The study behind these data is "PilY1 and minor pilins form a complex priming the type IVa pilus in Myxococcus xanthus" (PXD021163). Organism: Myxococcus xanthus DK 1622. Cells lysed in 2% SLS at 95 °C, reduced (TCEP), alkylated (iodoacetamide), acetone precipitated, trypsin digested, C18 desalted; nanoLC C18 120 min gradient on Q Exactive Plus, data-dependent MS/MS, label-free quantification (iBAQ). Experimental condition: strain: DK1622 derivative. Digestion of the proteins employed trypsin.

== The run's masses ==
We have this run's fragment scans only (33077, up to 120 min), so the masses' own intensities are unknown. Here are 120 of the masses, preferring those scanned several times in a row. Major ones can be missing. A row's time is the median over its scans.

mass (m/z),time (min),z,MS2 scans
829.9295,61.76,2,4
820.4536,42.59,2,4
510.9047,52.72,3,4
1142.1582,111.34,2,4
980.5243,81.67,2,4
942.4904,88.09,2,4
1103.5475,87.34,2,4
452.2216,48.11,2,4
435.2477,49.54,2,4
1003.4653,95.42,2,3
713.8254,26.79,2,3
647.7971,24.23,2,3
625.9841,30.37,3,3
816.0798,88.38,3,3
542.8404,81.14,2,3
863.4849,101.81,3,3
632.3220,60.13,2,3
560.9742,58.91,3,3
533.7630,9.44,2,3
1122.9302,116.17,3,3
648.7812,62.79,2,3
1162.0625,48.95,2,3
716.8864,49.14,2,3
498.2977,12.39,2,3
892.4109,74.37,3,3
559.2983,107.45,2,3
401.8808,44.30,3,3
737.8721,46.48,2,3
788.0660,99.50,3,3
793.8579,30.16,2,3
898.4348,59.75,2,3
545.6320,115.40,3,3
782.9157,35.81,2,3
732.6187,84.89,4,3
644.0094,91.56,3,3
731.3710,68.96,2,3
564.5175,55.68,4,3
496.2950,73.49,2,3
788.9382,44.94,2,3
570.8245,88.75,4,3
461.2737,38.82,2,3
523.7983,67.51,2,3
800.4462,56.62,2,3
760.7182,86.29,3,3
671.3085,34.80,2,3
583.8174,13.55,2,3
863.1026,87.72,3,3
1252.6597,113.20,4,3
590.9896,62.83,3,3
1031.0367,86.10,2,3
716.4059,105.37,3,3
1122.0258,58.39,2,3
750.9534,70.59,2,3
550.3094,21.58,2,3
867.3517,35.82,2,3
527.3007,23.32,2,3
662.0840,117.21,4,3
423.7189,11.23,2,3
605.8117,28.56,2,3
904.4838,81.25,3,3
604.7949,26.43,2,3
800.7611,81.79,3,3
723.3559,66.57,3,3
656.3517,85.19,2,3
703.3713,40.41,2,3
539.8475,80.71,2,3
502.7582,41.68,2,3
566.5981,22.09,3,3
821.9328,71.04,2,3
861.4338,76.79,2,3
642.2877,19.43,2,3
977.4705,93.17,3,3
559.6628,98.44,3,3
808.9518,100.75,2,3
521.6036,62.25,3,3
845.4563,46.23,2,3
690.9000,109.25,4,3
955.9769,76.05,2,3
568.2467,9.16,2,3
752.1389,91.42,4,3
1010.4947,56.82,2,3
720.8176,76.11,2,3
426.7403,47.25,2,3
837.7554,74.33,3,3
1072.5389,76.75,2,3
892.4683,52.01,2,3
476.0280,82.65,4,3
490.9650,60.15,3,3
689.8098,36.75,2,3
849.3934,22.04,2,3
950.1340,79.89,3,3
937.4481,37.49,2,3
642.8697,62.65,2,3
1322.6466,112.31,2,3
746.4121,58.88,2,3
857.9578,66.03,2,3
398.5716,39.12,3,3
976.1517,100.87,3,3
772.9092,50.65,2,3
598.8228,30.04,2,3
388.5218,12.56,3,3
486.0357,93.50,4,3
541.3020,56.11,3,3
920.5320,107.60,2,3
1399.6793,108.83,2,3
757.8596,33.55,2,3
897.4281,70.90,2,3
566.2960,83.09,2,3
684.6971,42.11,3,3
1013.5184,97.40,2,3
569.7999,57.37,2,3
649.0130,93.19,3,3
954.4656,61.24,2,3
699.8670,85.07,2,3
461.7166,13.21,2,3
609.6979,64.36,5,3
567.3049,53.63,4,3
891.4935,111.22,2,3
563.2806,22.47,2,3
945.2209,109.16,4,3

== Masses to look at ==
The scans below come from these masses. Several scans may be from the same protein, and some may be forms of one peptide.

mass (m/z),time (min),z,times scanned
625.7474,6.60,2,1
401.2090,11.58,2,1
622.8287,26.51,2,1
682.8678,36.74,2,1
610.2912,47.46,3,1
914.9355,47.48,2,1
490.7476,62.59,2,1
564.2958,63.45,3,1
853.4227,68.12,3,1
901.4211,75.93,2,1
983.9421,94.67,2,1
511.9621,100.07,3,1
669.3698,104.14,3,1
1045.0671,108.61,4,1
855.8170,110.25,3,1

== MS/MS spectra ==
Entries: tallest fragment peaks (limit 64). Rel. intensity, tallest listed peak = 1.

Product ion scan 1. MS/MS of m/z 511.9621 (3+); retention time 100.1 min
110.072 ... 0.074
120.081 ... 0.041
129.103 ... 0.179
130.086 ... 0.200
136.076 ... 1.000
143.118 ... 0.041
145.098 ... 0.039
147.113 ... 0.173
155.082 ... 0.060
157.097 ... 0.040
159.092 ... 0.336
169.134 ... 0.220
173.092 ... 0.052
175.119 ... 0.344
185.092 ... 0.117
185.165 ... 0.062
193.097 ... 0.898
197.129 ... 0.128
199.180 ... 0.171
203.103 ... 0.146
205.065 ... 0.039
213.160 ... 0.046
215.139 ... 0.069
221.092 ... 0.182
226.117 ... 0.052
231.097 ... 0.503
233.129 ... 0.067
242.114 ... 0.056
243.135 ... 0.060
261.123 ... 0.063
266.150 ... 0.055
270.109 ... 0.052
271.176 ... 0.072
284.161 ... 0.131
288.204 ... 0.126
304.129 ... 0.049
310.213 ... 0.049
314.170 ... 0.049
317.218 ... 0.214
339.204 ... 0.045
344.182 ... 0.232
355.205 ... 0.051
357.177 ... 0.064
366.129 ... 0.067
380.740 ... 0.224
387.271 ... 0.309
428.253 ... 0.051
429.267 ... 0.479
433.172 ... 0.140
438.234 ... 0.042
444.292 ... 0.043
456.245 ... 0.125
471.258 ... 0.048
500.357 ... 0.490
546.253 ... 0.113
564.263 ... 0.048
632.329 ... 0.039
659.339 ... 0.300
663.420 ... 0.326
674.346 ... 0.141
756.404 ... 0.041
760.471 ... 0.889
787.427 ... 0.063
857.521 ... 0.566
Candidate: GYTELLPPYLVLR
Posterior probability: 99%
From: Serine--tRNA ligase (serS, Q1DAZ4)
Interpreted peaks: immonium Y = 136.076, y1 = 175.119, internal LV-CO = 185.165, a2 = 193.097, internal TE-CO = 203.103, internal LV = 213.160, internal EL-CO = 215.139, b2 = 221.092, internal TE = 231.097, internal PY-CO = 233.129, internal EL = 243.135, internal PY = 261.123, y2-NH3 = 271.176, y2 = 288.204, b3-H2O = 304.129, internal TEL = 344.182, y6++ = 380.740, y3 = 387.271, y7++ = 429.267, b4-H2O = 433.172, internal LPPY = 471.258, y4 = 500.357, b5-H2O = 546.253, b5 = 564.263, b6-H2O = 659.339, y5 = 663.420, y6 = 760.471, y7 = 857.521

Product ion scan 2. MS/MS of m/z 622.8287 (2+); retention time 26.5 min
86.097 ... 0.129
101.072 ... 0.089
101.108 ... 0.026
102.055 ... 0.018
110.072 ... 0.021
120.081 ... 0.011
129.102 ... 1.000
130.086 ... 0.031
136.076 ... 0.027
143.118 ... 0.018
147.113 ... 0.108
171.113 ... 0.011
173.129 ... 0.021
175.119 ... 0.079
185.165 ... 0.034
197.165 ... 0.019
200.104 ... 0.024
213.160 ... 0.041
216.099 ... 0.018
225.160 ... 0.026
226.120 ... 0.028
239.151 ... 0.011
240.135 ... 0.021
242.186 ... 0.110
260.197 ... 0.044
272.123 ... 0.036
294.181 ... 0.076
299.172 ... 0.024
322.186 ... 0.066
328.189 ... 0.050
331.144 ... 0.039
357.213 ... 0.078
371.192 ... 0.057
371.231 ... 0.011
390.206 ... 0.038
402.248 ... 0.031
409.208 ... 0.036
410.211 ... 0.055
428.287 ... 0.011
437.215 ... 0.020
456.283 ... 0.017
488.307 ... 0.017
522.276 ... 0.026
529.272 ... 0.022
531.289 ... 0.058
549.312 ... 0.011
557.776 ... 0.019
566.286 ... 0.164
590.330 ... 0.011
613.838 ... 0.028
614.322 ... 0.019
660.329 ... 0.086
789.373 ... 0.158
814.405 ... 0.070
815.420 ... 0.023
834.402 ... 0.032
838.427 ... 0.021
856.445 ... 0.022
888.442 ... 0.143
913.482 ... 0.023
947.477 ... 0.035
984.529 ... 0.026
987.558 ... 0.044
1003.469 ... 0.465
Candidate: LKDVEEELNR
Posterior probability: 99%
From: Serine--tRNA ligase (serS, Q1DAZ4)
Interpreted peaks: immonium L/I = 86.097, immonium K = 101.108, immonium E = 102.055, y1 = 175.119, b2-NH3 = 225.160, b2 = 242.186, b3 = 357.213, y3 = 402.248, a4 = 428.287, b4 = 456.283, y4 = 531.289, y9-NH3++ = 557.776, y9++ = 566.286, y5 = 660.329, y6 = 789.373, y7 = 888.442, y8 = 1003.469

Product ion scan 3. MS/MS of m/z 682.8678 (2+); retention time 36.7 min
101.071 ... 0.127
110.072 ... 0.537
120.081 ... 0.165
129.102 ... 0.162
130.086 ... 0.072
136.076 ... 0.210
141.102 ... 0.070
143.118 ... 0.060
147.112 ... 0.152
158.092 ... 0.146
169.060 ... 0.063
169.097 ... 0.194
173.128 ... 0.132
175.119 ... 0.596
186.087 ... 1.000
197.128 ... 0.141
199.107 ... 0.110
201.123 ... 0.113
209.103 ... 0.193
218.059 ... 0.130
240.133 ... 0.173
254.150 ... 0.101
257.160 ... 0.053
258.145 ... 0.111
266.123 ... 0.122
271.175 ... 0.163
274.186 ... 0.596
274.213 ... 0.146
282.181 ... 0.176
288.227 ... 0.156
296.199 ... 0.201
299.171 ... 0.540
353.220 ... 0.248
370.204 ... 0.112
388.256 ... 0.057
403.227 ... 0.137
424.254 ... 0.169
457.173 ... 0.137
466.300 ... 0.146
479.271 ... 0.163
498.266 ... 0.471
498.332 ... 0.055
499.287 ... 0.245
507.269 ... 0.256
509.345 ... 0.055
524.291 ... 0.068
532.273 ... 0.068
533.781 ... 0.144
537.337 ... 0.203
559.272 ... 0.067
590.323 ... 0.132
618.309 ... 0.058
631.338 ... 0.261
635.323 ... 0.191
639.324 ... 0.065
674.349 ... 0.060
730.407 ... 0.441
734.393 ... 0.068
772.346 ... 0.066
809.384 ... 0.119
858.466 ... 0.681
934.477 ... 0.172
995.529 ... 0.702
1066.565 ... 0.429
Candidate: ANIAHQVVEEVR
Posterior probability: 99%
From: Chromosome partitioning protein ParA (parA, Q1CVJ3)
Interpreted peaks: immonium Q = 101.071, immonium H = 110.072, a2 = 158.092, b2-NH3 = 169.060, y1 = 175.119, b2 = 186.087, internal AH = 209.103, y2-NH3 = 257.160, internal HQ = 266.123, a3 = 271.175, y2 = 274.186, b3 = 299.171, b4 = 370.204, y3 = 403.227, a5 = 479.271, y8++ = 498.266, b5 = 507.269, y4 = 532.273, y9++ = 533.781, y10++ = 590.323, y5 = 631.338, b6 = 635.323, p-NH3++ = 674.349, y6 = 730.407, b7 = 734.393, y7 = 858.466, y8 = 995.529, y9 = 1066.565

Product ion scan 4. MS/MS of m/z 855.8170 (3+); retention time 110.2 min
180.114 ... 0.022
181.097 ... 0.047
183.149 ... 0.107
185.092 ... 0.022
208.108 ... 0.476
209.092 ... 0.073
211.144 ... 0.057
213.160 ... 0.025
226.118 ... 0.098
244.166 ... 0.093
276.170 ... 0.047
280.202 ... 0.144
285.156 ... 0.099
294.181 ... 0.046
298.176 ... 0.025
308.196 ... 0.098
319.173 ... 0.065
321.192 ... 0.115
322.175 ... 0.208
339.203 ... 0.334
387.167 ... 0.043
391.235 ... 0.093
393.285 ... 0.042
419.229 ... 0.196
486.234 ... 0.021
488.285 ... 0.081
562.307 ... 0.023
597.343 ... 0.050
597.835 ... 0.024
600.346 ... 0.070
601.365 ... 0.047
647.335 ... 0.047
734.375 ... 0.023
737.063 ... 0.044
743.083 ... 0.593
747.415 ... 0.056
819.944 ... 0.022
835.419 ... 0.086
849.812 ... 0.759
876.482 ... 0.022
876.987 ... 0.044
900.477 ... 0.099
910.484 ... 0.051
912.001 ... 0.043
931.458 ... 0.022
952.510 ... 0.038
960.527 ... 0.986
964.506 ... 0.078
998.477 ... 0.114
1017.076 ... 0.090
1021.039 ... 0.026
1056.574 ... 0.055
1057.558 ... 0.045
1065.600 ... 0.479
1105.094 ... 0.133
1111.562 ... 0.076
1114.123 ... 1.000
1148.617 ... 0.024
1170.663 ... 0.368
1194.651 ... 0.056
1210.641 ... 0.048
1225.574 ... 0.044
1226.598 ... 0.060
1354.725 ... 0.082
Candidate: QPLPPLPALQRPSLFYFPGLGTR
Posterior probability: 99%
From: Beta-hydroxylase, aspartyl/asparaginyl family (MXAN_4419, Q1D433)
Interpreted peaks: internal PL-CO = 183.149, internal PS = 185.092, b2-H2O = 208.108, b2-NH3 = 209.092, internal PL = 211.144, b2 = 226.118, y2 = 276.170, internal PSL = 298.176, internal PLP = 308.196, b3-H2O = 321.192, b3-NH3 = 322.175, b3 = 339.203, b4-NH3 = 419.229, y6 = 600.346, y20+++ = 743.083, y7 = 747.415, y14++ = 819.944, p-H2O+++ = 849.812, y15++ = 876.482, y15++ M+1 = 876.987, y8 = 910.484, y16++ = 912.001, y17++ = 960.527, y18++ = 1017.076, y9 = 1057.558, y19++ = 1065.600, y20++ = 1114.123, y21++ = 1170.663, y12 = 1354.725

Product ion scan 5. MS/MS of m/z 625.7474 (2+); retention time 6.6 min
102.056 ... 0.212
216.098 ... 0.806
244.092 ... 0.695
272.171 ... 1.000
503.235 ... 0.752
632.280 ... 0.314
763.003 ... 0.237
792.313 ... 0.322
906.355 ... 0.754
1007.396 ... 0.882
Candidate: NETNC[Carbamidomethyl]EAC[Carbamidomethyl]PR
Posterior probability: 99%
From: Beta-hydroxylase, aspartyl/asparaginyl family (MXAN_4419, Q1D433)
Interpreted peaks: immonium E = 102.056, a2 = 216.098, b2 = 244.092, y2 = 272.171, y4 = 503.235, y5 = 632.280, y6 = 792.313, y7 = 906.355, y8 = 1007.396

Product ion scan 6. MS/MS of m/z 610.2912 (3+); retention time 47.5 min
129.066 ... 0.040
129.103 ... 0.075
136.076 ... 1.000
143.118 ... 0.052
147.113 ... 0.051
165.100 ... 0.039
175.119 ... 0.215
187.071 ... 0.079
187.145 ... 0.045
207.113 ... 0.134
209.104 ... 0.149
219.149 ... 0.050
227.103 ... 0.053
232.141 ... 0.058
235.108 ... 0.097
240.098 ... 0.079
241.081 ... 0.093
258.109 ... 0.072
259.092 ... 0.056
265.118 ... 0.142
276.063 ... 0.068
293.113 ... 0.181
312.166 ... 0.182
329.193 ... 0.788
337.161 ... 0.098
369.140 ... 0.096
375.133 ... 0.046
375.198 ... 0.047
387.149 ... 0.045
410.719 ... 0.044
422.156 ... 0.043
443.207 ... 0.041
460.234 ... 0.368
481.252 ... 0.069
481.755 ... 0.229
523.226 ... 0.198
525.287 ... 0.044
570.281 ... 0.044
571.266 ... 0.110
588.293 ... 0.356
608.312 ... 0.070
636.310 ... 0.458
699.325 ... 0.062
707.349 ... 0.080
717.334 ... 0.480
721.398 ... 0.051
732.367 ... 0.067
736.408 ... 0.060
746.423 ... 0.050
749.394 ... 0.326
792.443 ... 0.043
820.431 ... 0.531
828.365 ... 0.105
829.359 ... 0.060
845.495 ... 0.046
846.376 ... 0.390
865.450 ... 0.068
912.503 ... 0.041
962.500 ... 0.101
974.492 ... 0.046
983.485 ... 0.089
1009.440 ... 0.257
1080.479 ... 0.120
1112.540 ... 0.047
Candidate: AHQGELLAYEEQMPGR
Posterior probability: 99%
From: Beta-hydroxylase, aspartyl/asparaginyl family (MXAN_4419, Q1D433)
Interpreted peaks: immonium Y = 136.076, y3++ = 165.100, y1 = 175.119, internal GE = 187.071, internal AY-CO = 207.113, b2 = 209.104, y2 = 232.141, internal AY = 235.108, internal EQ-H2O = 240.098, internal EE-H2O = 241.081, internal EQ = 258.109, internal EE = 259.092, internal YE-CO = 265.118, internal YE = 293.113, y3-NH3 = 312.166, y3 = 329.193, b3 = 337.161, internal EEQ-H2O = 369.140, b7++ = 375.198, internal EEQ = 387.149, b8++ = 410.719, internal YEE = 422.156, y4-NH3 = 443.207, y4 = 460.234, b5 = 523.226, y5-NH3 = 571.266, y5 = 588.293, a6 = 608.312, b6 = 636.310, y6-H2O = 699.325, y6 = 717.334, a7 = 721.398, b7-NH3 = 732.367, b7 = 749.394, b8 = 820.431, y7-H2O = 828.365, y7-NH3 = 829.359, y7 = 846.376, b9 = 983.485, y8 = 1009.440, y9 = 1080.479, b10 = 1112.540

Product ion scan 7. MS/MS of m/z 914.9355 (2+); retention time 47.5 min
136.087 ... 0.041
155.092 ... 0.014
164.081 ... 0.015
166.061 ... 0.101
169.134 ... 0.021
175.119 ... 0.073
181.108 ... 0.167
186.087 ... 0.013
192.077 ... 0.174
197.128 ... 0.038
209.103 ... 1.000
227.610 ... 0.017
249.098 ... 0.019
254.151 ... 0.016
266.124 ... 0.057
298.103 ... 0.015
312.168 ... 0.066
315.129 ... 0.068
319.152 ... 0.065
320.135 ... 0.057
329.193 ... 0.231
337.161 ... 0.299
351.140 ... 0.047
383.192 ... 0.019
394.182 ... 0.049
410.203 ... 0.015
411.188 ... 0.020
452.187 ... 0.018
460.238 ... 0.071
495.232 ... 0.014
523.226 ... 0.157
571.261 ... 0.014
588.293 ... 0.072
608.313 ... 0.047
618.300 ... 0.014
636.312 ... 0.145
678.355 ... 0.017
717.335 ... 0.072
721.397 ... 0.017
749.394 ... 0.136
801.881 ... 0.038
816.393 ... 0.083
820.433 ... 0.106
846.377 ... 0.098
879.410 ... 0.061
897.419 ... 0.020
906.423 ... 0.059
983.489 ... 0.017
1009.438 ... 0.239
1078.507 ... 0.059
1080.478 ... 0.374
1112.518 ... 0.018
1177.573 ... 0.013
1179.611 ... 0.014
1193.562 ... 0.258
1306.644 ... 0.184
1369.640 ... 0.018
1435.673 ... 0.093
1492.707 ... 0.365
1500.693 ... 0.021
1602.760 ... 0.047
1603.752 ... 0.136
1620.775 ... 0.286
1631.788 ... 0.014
The same neutral mass as scan 6, at another charge and at about the same time. The peaks in common include that scan's y1, y3, y4, y5, y6, y7, y8 and y9.
Candidate: AHQGELLAYEEQMPGR
Posterior probability: 99%
From: Beta-hydroxylase, aspartyl/asparaginyl family (MXAN_4419, Q1D433)
Interpreted peaks: y1 = 175.119, a2 = 181.108, internal QG = 186.087, b2 = 209.103, internal HQ = 266.124, y3-NH3 = 312.168, internal QGE = 315.129, b3-H2O = 319.152, b3-NH3 = 320.135, y3 = 329.193, b3 = 337.161, b4 = 394.182, internal HQGE = 452.187, y4 = 460.238, a5 = 495.232, b5 = 523.226, y5-NH3 = 571.261, y5 = 588.293, a6 = 608.313, b6-H2O = 618.300, b6 = 636.312, y6 = 717.335, a7 = 721.397, b7 = 749.394, y14-H2O++ = 801.881, b8 = 820.433, y7 = 846.377, y15++ = 879.410, p-NH3++ = 906.423, b9 = 983.489, y8 = 1009.438, y9 = 1080.478, y10 = 1193.562, y11 = 1306.644, b12 = 1369.640, y12 = 1435.673, y13 = 1492.707, b13 = 1500.693, y14-H2O = 1602.760, y14-NH3 = 1603.752, y14 = 1620.775

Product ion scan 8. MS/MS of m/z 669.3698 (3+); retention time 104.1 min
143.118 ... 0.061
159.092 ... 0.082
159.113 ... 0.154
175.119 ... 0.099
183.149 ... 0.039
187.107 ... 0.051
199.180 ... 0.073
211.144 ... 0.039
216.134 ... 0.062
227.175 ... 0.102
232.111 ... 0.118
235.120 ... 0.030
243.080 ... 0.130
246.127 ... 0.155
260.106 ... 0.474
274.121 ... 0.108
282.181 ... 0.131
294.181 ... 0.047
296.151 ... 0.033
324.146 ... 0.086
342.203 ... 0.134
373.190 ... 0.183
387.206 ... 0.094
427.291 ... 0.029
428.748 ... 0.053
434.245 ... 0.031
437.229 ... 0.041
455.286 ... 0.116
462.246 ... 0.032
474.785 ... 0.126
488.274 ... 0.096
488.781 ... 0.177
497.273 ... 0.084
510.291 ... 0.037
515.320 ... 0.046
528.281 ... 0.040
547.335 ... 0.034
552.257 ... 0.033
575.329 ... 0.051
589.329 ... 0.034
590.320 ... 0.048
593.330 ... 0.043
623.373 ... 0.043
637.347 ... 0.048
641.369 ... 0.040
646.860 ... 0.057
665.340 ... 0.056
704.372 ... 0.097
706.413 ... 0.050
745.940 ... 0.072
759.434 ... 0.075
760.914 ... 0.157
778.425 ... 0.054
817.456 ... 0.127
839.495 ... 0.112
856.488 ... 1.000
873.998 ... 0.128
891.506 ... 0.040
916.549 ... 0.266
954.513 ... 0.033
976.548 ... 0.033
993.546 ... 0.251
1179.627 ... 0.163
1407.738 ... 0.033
Candidate: VC[Carbamidomethyl]LLLDIWHPGLTAIER
Posterior probability: 99%
From: Beta-hydroxylase, aspartyl/asparaginyl family (MXAN_4419, Q1D433)
Interpreted peaks: immonium W = 159.092, y1 = 175.119, internal LL-CO = 199.180, internal LL = 227.175, a2 = 232.111, internal HP = 235.120, internal C[Carbamidomethyl]L-CO = 246.127, b2 = 260.106, internal C[Carbamidomethyl]L = 274.121, internal WH-CO = 296.151, internal WH = 324.146, internal LLD = 342.203, b3 = 373.190, internal C[Carbamidomethyl]LL = 387.206, y8++ = 428.748, internal IWH = 437.229, internal LLLD = 455.286, y9++ = 497.273, internal LDIW = 528.281, internal DIWH = 552.257, y5 = 589.329, y10++ = 590.320, y11++ = 646.860, y12++ = 704.372, y7 = 759.434, y13++ = 760.914, y14++ = 817.456, y8 = 856.488, y15++ = 873.998, y9 = 993.546, y10 = 1179.627, y12 = 1407.738
Probable co-eluting peptide: SVSKLPGLGHIPIIGELFK, charge 3, m/z 669.07; its peaks: b2 = 187.107, y2 = 294.181, b5 = 515.320, y5 = 593.330, y6 = 706.413, b9 = 839.495, y8 = 916.549

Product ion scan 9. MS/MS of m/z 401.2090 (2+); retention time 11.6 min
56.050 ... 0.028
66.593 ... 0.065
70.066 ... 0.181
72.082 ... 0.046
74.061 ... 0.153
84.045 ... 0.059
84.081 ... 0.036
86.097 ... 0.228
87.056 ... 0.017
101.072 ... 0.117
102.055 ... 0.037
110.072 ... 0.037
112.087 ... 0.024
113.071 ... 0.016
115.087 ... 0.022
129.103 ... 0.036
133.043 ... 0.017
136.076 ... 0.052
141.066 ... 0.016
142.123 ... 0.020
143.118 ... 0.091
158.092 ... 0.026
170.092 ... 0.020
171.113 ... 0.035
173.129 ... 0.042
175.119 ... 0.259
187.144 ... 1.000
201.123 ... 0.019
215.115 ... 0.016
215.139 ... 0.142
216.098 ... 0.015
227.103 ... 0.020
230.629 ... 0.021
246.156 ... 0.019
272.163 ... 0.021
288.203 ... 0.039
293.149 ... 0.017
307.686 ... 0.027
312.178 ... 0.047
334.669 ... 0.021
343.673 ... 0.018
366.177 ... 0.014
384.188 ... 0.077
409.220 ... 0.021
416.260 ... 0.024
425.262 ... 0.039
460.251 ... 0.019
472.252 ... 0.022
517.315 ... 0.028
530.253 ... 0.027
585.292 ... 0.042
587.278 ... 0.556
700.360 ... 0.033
Candidate: TLGEPER
Posterior probability: 95%
From: Serine--tRNA ligase (serS, Q1DAZ4)
Interpreted peaks: immonium P = 70.066, a1 = 74.061, immonium E-H2O = 84.045, immonium L/I = 86.097, immonium E = 102.055, immonium R-NH3 = 112.087, internal LG-CO = 143.118, y1-NH3 = 158.092, internal LG = 171.113, y1 = 175.119, a2 = 187.144, b2 = 215.139, internal EP = 227.103, b3 = 272.163, y3-NH3 = 384.188, y4 = 530.253, y5 = 587.278, y6 = 700.360

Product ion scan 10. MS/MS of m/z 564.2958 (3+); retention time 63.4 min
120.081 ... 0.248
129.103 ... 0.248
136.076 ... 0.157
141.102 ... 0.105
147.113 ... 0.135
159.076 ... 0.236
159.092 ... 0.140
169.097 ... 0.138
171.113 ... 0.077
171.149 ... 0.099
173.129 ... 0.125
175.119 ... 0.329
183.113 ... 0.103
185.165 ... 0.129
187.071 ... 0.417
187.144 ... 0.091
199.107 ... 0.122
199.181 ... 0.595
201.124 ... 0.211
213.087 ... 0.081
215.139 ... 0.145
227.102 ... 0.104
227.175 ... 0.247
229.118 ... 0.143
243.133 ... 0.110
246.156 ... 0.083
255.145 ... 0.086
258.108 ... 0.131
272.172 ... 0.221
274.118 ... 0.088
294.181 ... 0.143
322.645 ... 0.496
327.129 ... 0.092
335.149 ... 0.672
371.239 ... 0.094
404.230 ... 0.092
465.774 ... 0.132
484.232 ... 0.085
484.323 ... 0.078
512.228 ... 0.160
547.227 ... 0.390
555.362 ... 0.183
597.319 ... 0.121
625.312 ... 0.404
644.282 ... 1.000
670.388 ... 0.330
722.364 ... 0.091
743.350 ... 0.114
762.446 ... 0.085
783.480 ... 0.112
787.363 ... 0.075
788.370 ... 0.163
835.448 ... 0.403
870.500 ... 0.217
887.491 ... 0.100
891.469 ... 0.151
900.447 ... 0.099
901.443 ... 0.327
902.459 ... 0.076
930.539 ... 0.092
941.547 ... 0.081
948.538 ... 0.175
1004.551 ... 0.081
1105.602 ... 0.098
Candidate: LTC[Carbamidomethyl]HLPLIVPPDC[Carbamidomethyl]R
Posterior probability: 99%
From: Beta-hydroxylase, aspartyl/asparaginyl family (MXAN_4419, Q1D433)
Interpreted peaks: y1 = 175.119, a2 = 187.144, b2 = 215.139, y4++ = 274.118, internal VPP = 294.181, y5++ = 322.645, y2 = 335.149, a4 = 484.232, b4 = 512.228, y4 = 547.227, a5 = 597.319, b5 = 625.312, y5 = 644.282, b6 = 722.364, y6 = 743.350, b7 = 835.448, b8 = 948.538
Probable co-eluting peptide: DAASLDALVPR, charge 2, m/z 564.31; its peaks: b2 = 187.071, b3 = 258.108, y2 = 272.172, y3 = 371.239, y4 = 484.323, y5 = 555.362, y6 = 670.388, y8 = 870.500, y9 = 941.547

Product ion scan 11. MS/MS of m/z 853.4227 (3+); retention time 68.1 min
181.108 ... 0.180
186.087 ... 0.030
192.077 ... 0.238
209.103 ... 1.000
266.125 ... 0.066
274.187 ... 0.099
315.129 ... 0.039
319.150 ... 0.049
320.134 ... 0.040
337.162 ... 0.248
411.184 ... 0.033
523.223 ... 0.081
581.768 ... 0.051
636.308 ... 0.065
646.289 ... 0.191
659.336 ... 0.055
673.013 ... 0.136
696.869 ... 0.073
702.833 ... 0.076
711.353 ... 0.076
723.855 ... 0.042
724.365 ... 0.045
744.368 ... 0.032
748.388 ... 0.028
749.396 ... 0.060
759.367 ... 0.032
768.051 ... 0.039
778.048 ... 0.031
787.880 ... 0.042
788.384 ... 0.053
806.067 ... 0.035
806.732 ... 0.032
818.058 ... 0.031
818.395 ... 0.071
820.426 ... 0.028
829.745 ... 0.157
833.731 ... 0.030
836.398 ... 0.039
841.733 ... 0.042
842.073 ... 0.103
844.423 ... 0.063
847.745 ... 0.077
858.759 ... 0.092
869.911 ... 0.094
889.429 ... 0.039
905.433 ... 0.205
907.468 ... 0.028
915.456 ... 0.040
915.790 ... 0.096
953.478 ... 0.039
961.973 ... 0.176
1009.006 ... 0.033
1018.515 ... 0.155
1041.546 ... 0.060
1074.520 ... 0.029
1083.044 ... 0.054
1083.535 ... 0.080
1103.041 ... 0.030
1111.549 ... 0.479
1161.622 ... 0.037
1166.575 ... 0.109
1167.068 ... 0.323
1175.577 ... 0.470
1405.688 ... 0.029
Relative to scan 7, the neutral mass is about 729.39 Da heavier. Recurring here: scan 7's b2, b3, b5, b6, b7 and b8.
Candidate: AHQGELLAYEEQMPGRFPTLDR
Posterior probability: 99%
From: Beta-hydroxylase, aspartyl/asparaginyl family (MXAN_4419, Q1D433)
Interpreted peaks: a2 = 181.108, internal QG = 186.087, b2 = 209.103, internal HQ = 266.125, internal QGE = 315.129, b3-H2O = 319.150, b3-NH3 = 320.134, b3 = 337.162, b5 = 523.223, b6 = 636.308, y11++ = 659.336, y12++ = 723.855, y6 = 748.388, b7 = 749.396, y13++ = 788.384, b8 = 820.426, y21+++ = 829.745, p-NH3+++ = 847.745, y14++ = 869.911, y15++ = 905.433, y16++ = 961.973, y17++ = 1018.515, y9-NH3 = 1041.546, y18-NH3++ = 1074.520, y18++ = 1083.044, y19-NH3++ = 1103.041, y19++ = 1111.549, y20-H2O++ = 1166.575, y20-NH3++ = 1167.068, y20++ = 1175.577

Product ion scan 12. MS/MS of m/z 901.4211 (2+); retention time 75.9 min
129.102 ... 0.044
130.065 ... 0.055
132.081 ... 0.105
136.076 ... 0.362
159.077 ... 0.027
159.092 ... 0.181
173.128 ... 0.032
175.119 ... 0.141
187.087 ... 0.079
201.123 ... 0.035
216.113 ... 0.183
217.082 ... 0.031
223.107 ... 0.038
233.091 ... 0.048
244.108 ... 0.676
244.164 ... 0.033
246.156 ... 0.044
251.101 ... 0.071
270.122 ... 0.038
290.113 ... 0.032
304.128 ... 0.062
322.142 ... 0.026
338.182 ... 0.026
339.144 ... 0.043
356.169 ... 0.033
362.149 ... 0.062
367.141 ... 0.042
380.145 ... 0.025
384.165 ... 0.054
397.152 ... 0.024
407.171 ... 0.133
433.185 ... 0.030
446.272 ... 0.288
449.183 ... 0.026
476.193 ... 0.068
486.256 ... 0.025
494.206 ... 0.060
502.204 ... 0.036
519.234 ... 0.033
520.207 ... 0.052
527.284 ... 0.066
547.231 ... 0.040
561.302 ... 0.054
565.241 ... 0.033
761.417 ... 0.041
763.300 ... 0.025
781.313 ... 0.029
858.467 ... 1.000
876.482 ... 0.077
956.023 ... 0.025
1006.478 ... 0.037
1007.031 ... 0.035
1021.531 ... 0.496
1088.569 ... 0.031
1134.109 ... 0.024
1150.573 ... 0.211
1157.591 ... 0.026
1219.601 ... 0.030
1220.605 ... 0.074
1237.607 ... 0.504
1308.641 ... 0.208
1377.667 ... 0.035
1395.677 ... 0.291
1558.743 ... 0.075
Candidate: GWYSASEYPSLDSLAR
Posterior probability: 99%
From: Beta-hydroxylase, aspartyl/asparaginyl family (MXAN_4419, Q1D433)
Interpreted peaks: immonium Y = 136.076, internal SA = 159.077, immonium W = 159.092, internal SL-CO = 173.128, y1 = 175.119, internal SL = 201.123, a2 = 216.113, internal SE = 217.082, internal YS-CO = 223.107, internal YS-H2O = 233.091, b2 = 244.108, y2 = 246.156, internal YS = 251.101, internal YSA-H2O = 304.128, internal YSA = 322.142, internal SEY = 380.145, b3 = 407.171, y4 = 446.272, b4-H2O = 476.193, b4 = 494.206, b5-H2O = 547.231, y5 = 561.302, b5 = 565.241, y7 = 761.417, b7-H2O = 763.300, b7 = 781.313, y8 = 858.467, y9 = 1021.531, y10 = 1150.573, y11-H2O = 1219.601, y11 = 1237.607, y12 = 1308.641, y13-H2O = 1377.667, y13 = 1395.677, y14 = 1558.743

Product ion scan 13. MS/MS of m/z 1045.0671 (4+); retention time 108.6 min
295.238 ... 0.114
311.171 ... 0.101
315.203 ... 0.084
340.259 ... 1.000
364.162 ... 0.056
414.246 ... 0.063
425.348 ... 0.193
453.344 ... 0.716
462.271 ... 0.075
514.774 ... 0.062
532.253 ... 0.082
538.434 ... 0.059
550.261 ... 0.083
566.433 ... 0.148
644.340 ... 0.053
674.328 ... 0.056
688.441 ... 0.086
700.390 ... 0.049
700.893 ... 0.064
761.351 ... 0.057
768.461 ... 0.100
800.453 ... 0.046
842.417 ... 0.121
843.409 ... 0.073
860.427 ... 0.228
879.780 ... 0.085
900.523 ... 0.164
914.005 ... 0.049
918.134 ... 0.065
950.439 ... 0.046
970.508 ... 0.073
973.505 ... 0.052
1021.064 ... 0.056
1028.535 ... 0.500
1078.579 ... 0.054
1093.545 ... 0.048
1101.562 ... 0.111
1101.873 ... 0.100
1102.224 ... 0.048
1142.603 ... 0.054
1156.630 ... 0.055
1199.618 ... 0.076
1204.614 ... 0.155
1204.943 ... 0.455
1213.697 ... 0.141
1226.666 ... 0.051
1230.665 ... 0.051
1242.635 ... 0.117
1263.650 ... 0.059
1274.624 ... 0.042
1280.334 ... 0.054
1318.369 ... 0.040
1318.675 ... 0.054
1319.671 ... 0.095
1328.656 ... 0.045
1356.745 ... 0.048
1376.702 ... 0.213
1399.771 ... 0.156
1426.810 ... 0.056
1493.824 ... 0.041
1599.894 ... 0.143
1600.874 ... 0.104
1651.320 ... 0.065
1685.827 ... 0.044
Candidate: ILLLIPNVPHESVPEGGGAEDNVQVSIWGQKPDLLFAPK
Posterior probability: 90%
From: Serine--tRNA ligase (serS, Q1DAZ4)
Interpreted peaks: internal PNV = 311.171, y3 = 315.203, b3 = 340.259, internal PHE = 364.162, a4 = 425.348, b4 = 453.344, y4 = 462.271, a5 = 538.434, internal PHESV = 550.261, b5 = 566.433, internal PNVPHE = 674.328, y6 = 688.441, y12++ = 700.390, y12++ M+1 = 700.893, y14++ = 800.453, y8 = 900.523, y16++ = 914.005, y26+++ = 918.134, y20++ = 1142.603, y34+++ = 1204.614, y34+++ M+1 = 1204.943, y11 = 1213.697, y24++ = 1263.650, y25-NH3++ = 1319.671, y26++ = 1376.702, y12 = 1399.771, y14 = 1599.894, y31++ = 1651.320

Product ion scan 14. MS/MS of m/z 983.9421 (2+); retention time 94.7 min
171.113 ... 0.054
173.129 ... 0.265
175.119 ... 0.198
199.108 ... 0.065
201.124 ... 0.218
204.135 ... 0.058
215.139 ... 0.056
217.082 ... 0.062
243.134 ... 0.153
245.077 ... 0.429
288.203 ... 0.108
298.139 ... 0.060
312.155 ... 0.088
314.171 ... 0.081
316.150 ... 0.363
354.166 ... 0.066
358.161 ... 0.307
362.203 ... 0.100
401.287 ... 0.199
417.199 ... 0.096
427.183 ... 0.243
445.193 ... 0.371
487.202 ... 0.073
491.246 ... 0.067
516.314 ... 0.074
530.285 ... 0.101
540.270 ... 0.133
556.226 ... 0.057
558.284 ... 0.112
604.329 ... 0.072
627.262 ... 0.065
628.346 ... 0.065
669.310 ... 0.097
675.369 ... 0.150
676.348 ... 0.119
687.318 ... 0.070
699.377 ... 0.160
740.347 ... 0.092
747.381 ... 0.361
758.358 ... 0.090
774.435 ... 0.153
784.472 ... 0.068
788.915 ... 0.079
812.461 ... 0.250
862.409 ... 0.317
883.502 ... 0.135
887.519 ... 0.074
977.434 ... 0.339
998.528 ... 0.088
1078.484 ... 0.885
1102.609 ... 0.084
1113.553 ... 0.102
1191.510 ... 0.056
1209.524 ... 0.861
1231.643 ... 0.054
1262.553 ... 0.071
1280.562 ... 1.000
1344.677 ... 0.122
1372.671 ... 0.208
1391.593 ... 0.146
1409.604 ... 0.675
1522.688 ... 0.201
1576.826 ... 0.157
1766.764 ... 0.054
Candidate: SLDELEAMTDDAC[Carbamidomethyl]DILR
Posterior probability: 99%
From: Serine--tRNA ligase (serS, Q1DAZ4)
Interpreted peaks: a2 = 173.129, y1 = 175.119, b2 = 201.124, internal EL-CO = 215.139, internal TD = 217.082, internal EL = 243.134, internal DE = 245.077, y2 = 288.203, b3-H2O = 298.139, internal LEA = 314.171, b3 = 316.150, internal LDE = 358.161, y3 = 401.287, a4 = 417.199, b4-H2O = 427.183, b4 = 445.193, internal DELE = 487.202, y4 = 516.314, b5-H2O = 540.270, b6-H2O = 669.310, y5 = 676.348, b6 = 687.318, b7-H2O = 740.347, y6 = 747.381, b7 = 758.358, y7 = 862.409, y8 = 977.434, y9 = 1078.484, y10-H2O = 1191.510, y10 = 1209.524, y11-H2O = 1262.553, y11 = 1280.562, y12-H2O = 1391.593, y12 = 1409.604, y13 = 1522.688, y15 = 1766.764

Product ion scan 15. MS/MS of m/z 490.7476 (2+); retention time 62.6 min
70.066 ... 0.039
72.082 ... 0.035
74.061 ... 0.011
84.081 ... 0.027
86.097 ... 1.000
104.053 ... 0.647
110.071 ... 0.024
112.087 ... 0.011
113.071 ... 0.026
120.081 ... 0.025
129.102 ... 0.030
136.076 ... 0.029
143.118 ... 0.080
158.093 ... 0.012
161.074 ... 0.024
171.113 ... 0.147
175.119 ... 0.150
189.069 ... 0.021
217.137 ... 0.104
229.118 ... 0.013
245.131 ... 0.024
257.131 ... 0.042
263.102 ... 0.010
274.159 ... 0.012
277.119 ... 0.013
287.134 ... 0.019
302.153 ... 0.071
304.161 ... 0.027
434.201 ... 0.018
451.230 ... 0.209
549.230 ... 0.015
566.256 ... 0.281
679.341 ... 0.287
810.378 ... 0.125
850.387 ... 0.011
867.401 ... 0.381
Candidate: LGMLDFER
Posterior probability: 99%
From: Serine--tRNA ligase (serS, Q1DAZ4)
Interpreted peaks: immonium L/I = 86.097, immonium M = 104.053, immonium R-NH3 = 112.087, immonium F = 120.081, a2 = 143.118, y1-NH3 = 158.093, internal GM-CO = 161.074, b2 = 171.113, y1 = 175.119, internal GM = 189.069, internal ML-CO = 217.137, internal LD = 229.118, internal ML = 245.131, internal DF = 263.102, a3 = 274.159, internal FE = 277.119, y2-NH3 = 287.134, b3 = 302.153, y2 = 304.161, y7++ = 434.201, y3 = 451.230, y4-NH3 = 549.230, y4 = 566.256, y5 = 679.341, y6 = 810.378, y7 = 867.401

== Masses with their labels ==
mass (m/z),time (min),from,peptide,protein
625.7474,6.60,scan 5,NETNC[Carbamidomethyl]EAC[Carbamidomethyl]PR,"Beta-hydroxylase, aspartyl/asparaginyl family (Q1D433)"
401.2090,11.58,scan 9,TLGEPER,serS
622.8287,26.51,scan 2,LKDVEEELNR,serS
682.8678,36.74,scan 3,ANIAHQVVEEVR,parA
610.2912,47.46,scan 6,AHQGELLAYEEQMPGR,"Beta-hydroxylase, aspartyl/asparaginyl family (Q1D433)"
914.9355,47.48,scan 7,AHQGELLAYEEQMPGR,"Beta-hydroxylase, aspartyl/asparaginyl family (Q1D433)"
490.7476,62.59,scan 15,LGMLDFER,serS
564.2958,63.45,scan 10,LTC[Carbamidomethyl]HLPLIVPPDC[Carbamidomethyl]R,"Beta-hydroxylase, aspartyl/asparaginyl family (Q1D433)"
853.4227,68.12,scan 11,AHQGELLAYEEQMPGRFPTLDR,"Beta-hydroxylase, aspartyl/asparaginyl family (Q1D433)"
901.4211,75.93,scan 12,GWYSASEYPSLDSLAR,"Beta-hydroxylase, aspartyl/asparaginyl family (Q1D433)"
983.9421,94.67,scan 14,SLDELEAMTDDAC[Carbamidomethyl]DILR,serS
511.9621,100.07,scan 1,GYTELLPPYLVLR,serS
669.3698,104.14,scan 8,VC[Carbamidomethyl]LLLDIWHPGLTAIER,"Beta-hydroxylase, aspartyl/asparaginyl family (Q1D433)"
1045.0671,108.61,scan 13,ILLLIPNVPHESVPEGGGAEDNVQVSIWGQKPDLLFAPK,serS
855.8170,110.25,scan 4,QPLPPLPALQRPSLFYFPGLGTR,"Beta-hydroxylase, aspartyl/asparaginyl family (Q1D433)"

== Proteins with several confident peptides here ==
- Scans 1, 2, 9, 13, 14 and 15: 6 peptides of Serine--tRNA ligase (serS, Q1DAZ4). These scans cover residues 90-138, 147-154, 189-201, 220-226 and 295-311 of its 426 residues.
- Scans 4, 5, 6, 7, 8, 10, 11 and 12: 7 peptides of Beta-hydroxylase, aspartyl/asparaginyl family (MXAN_4419, Q1D433). These scans cover residues 39-77, 94-115, 130-139, 179-192 and 227-243 of its 274 residues.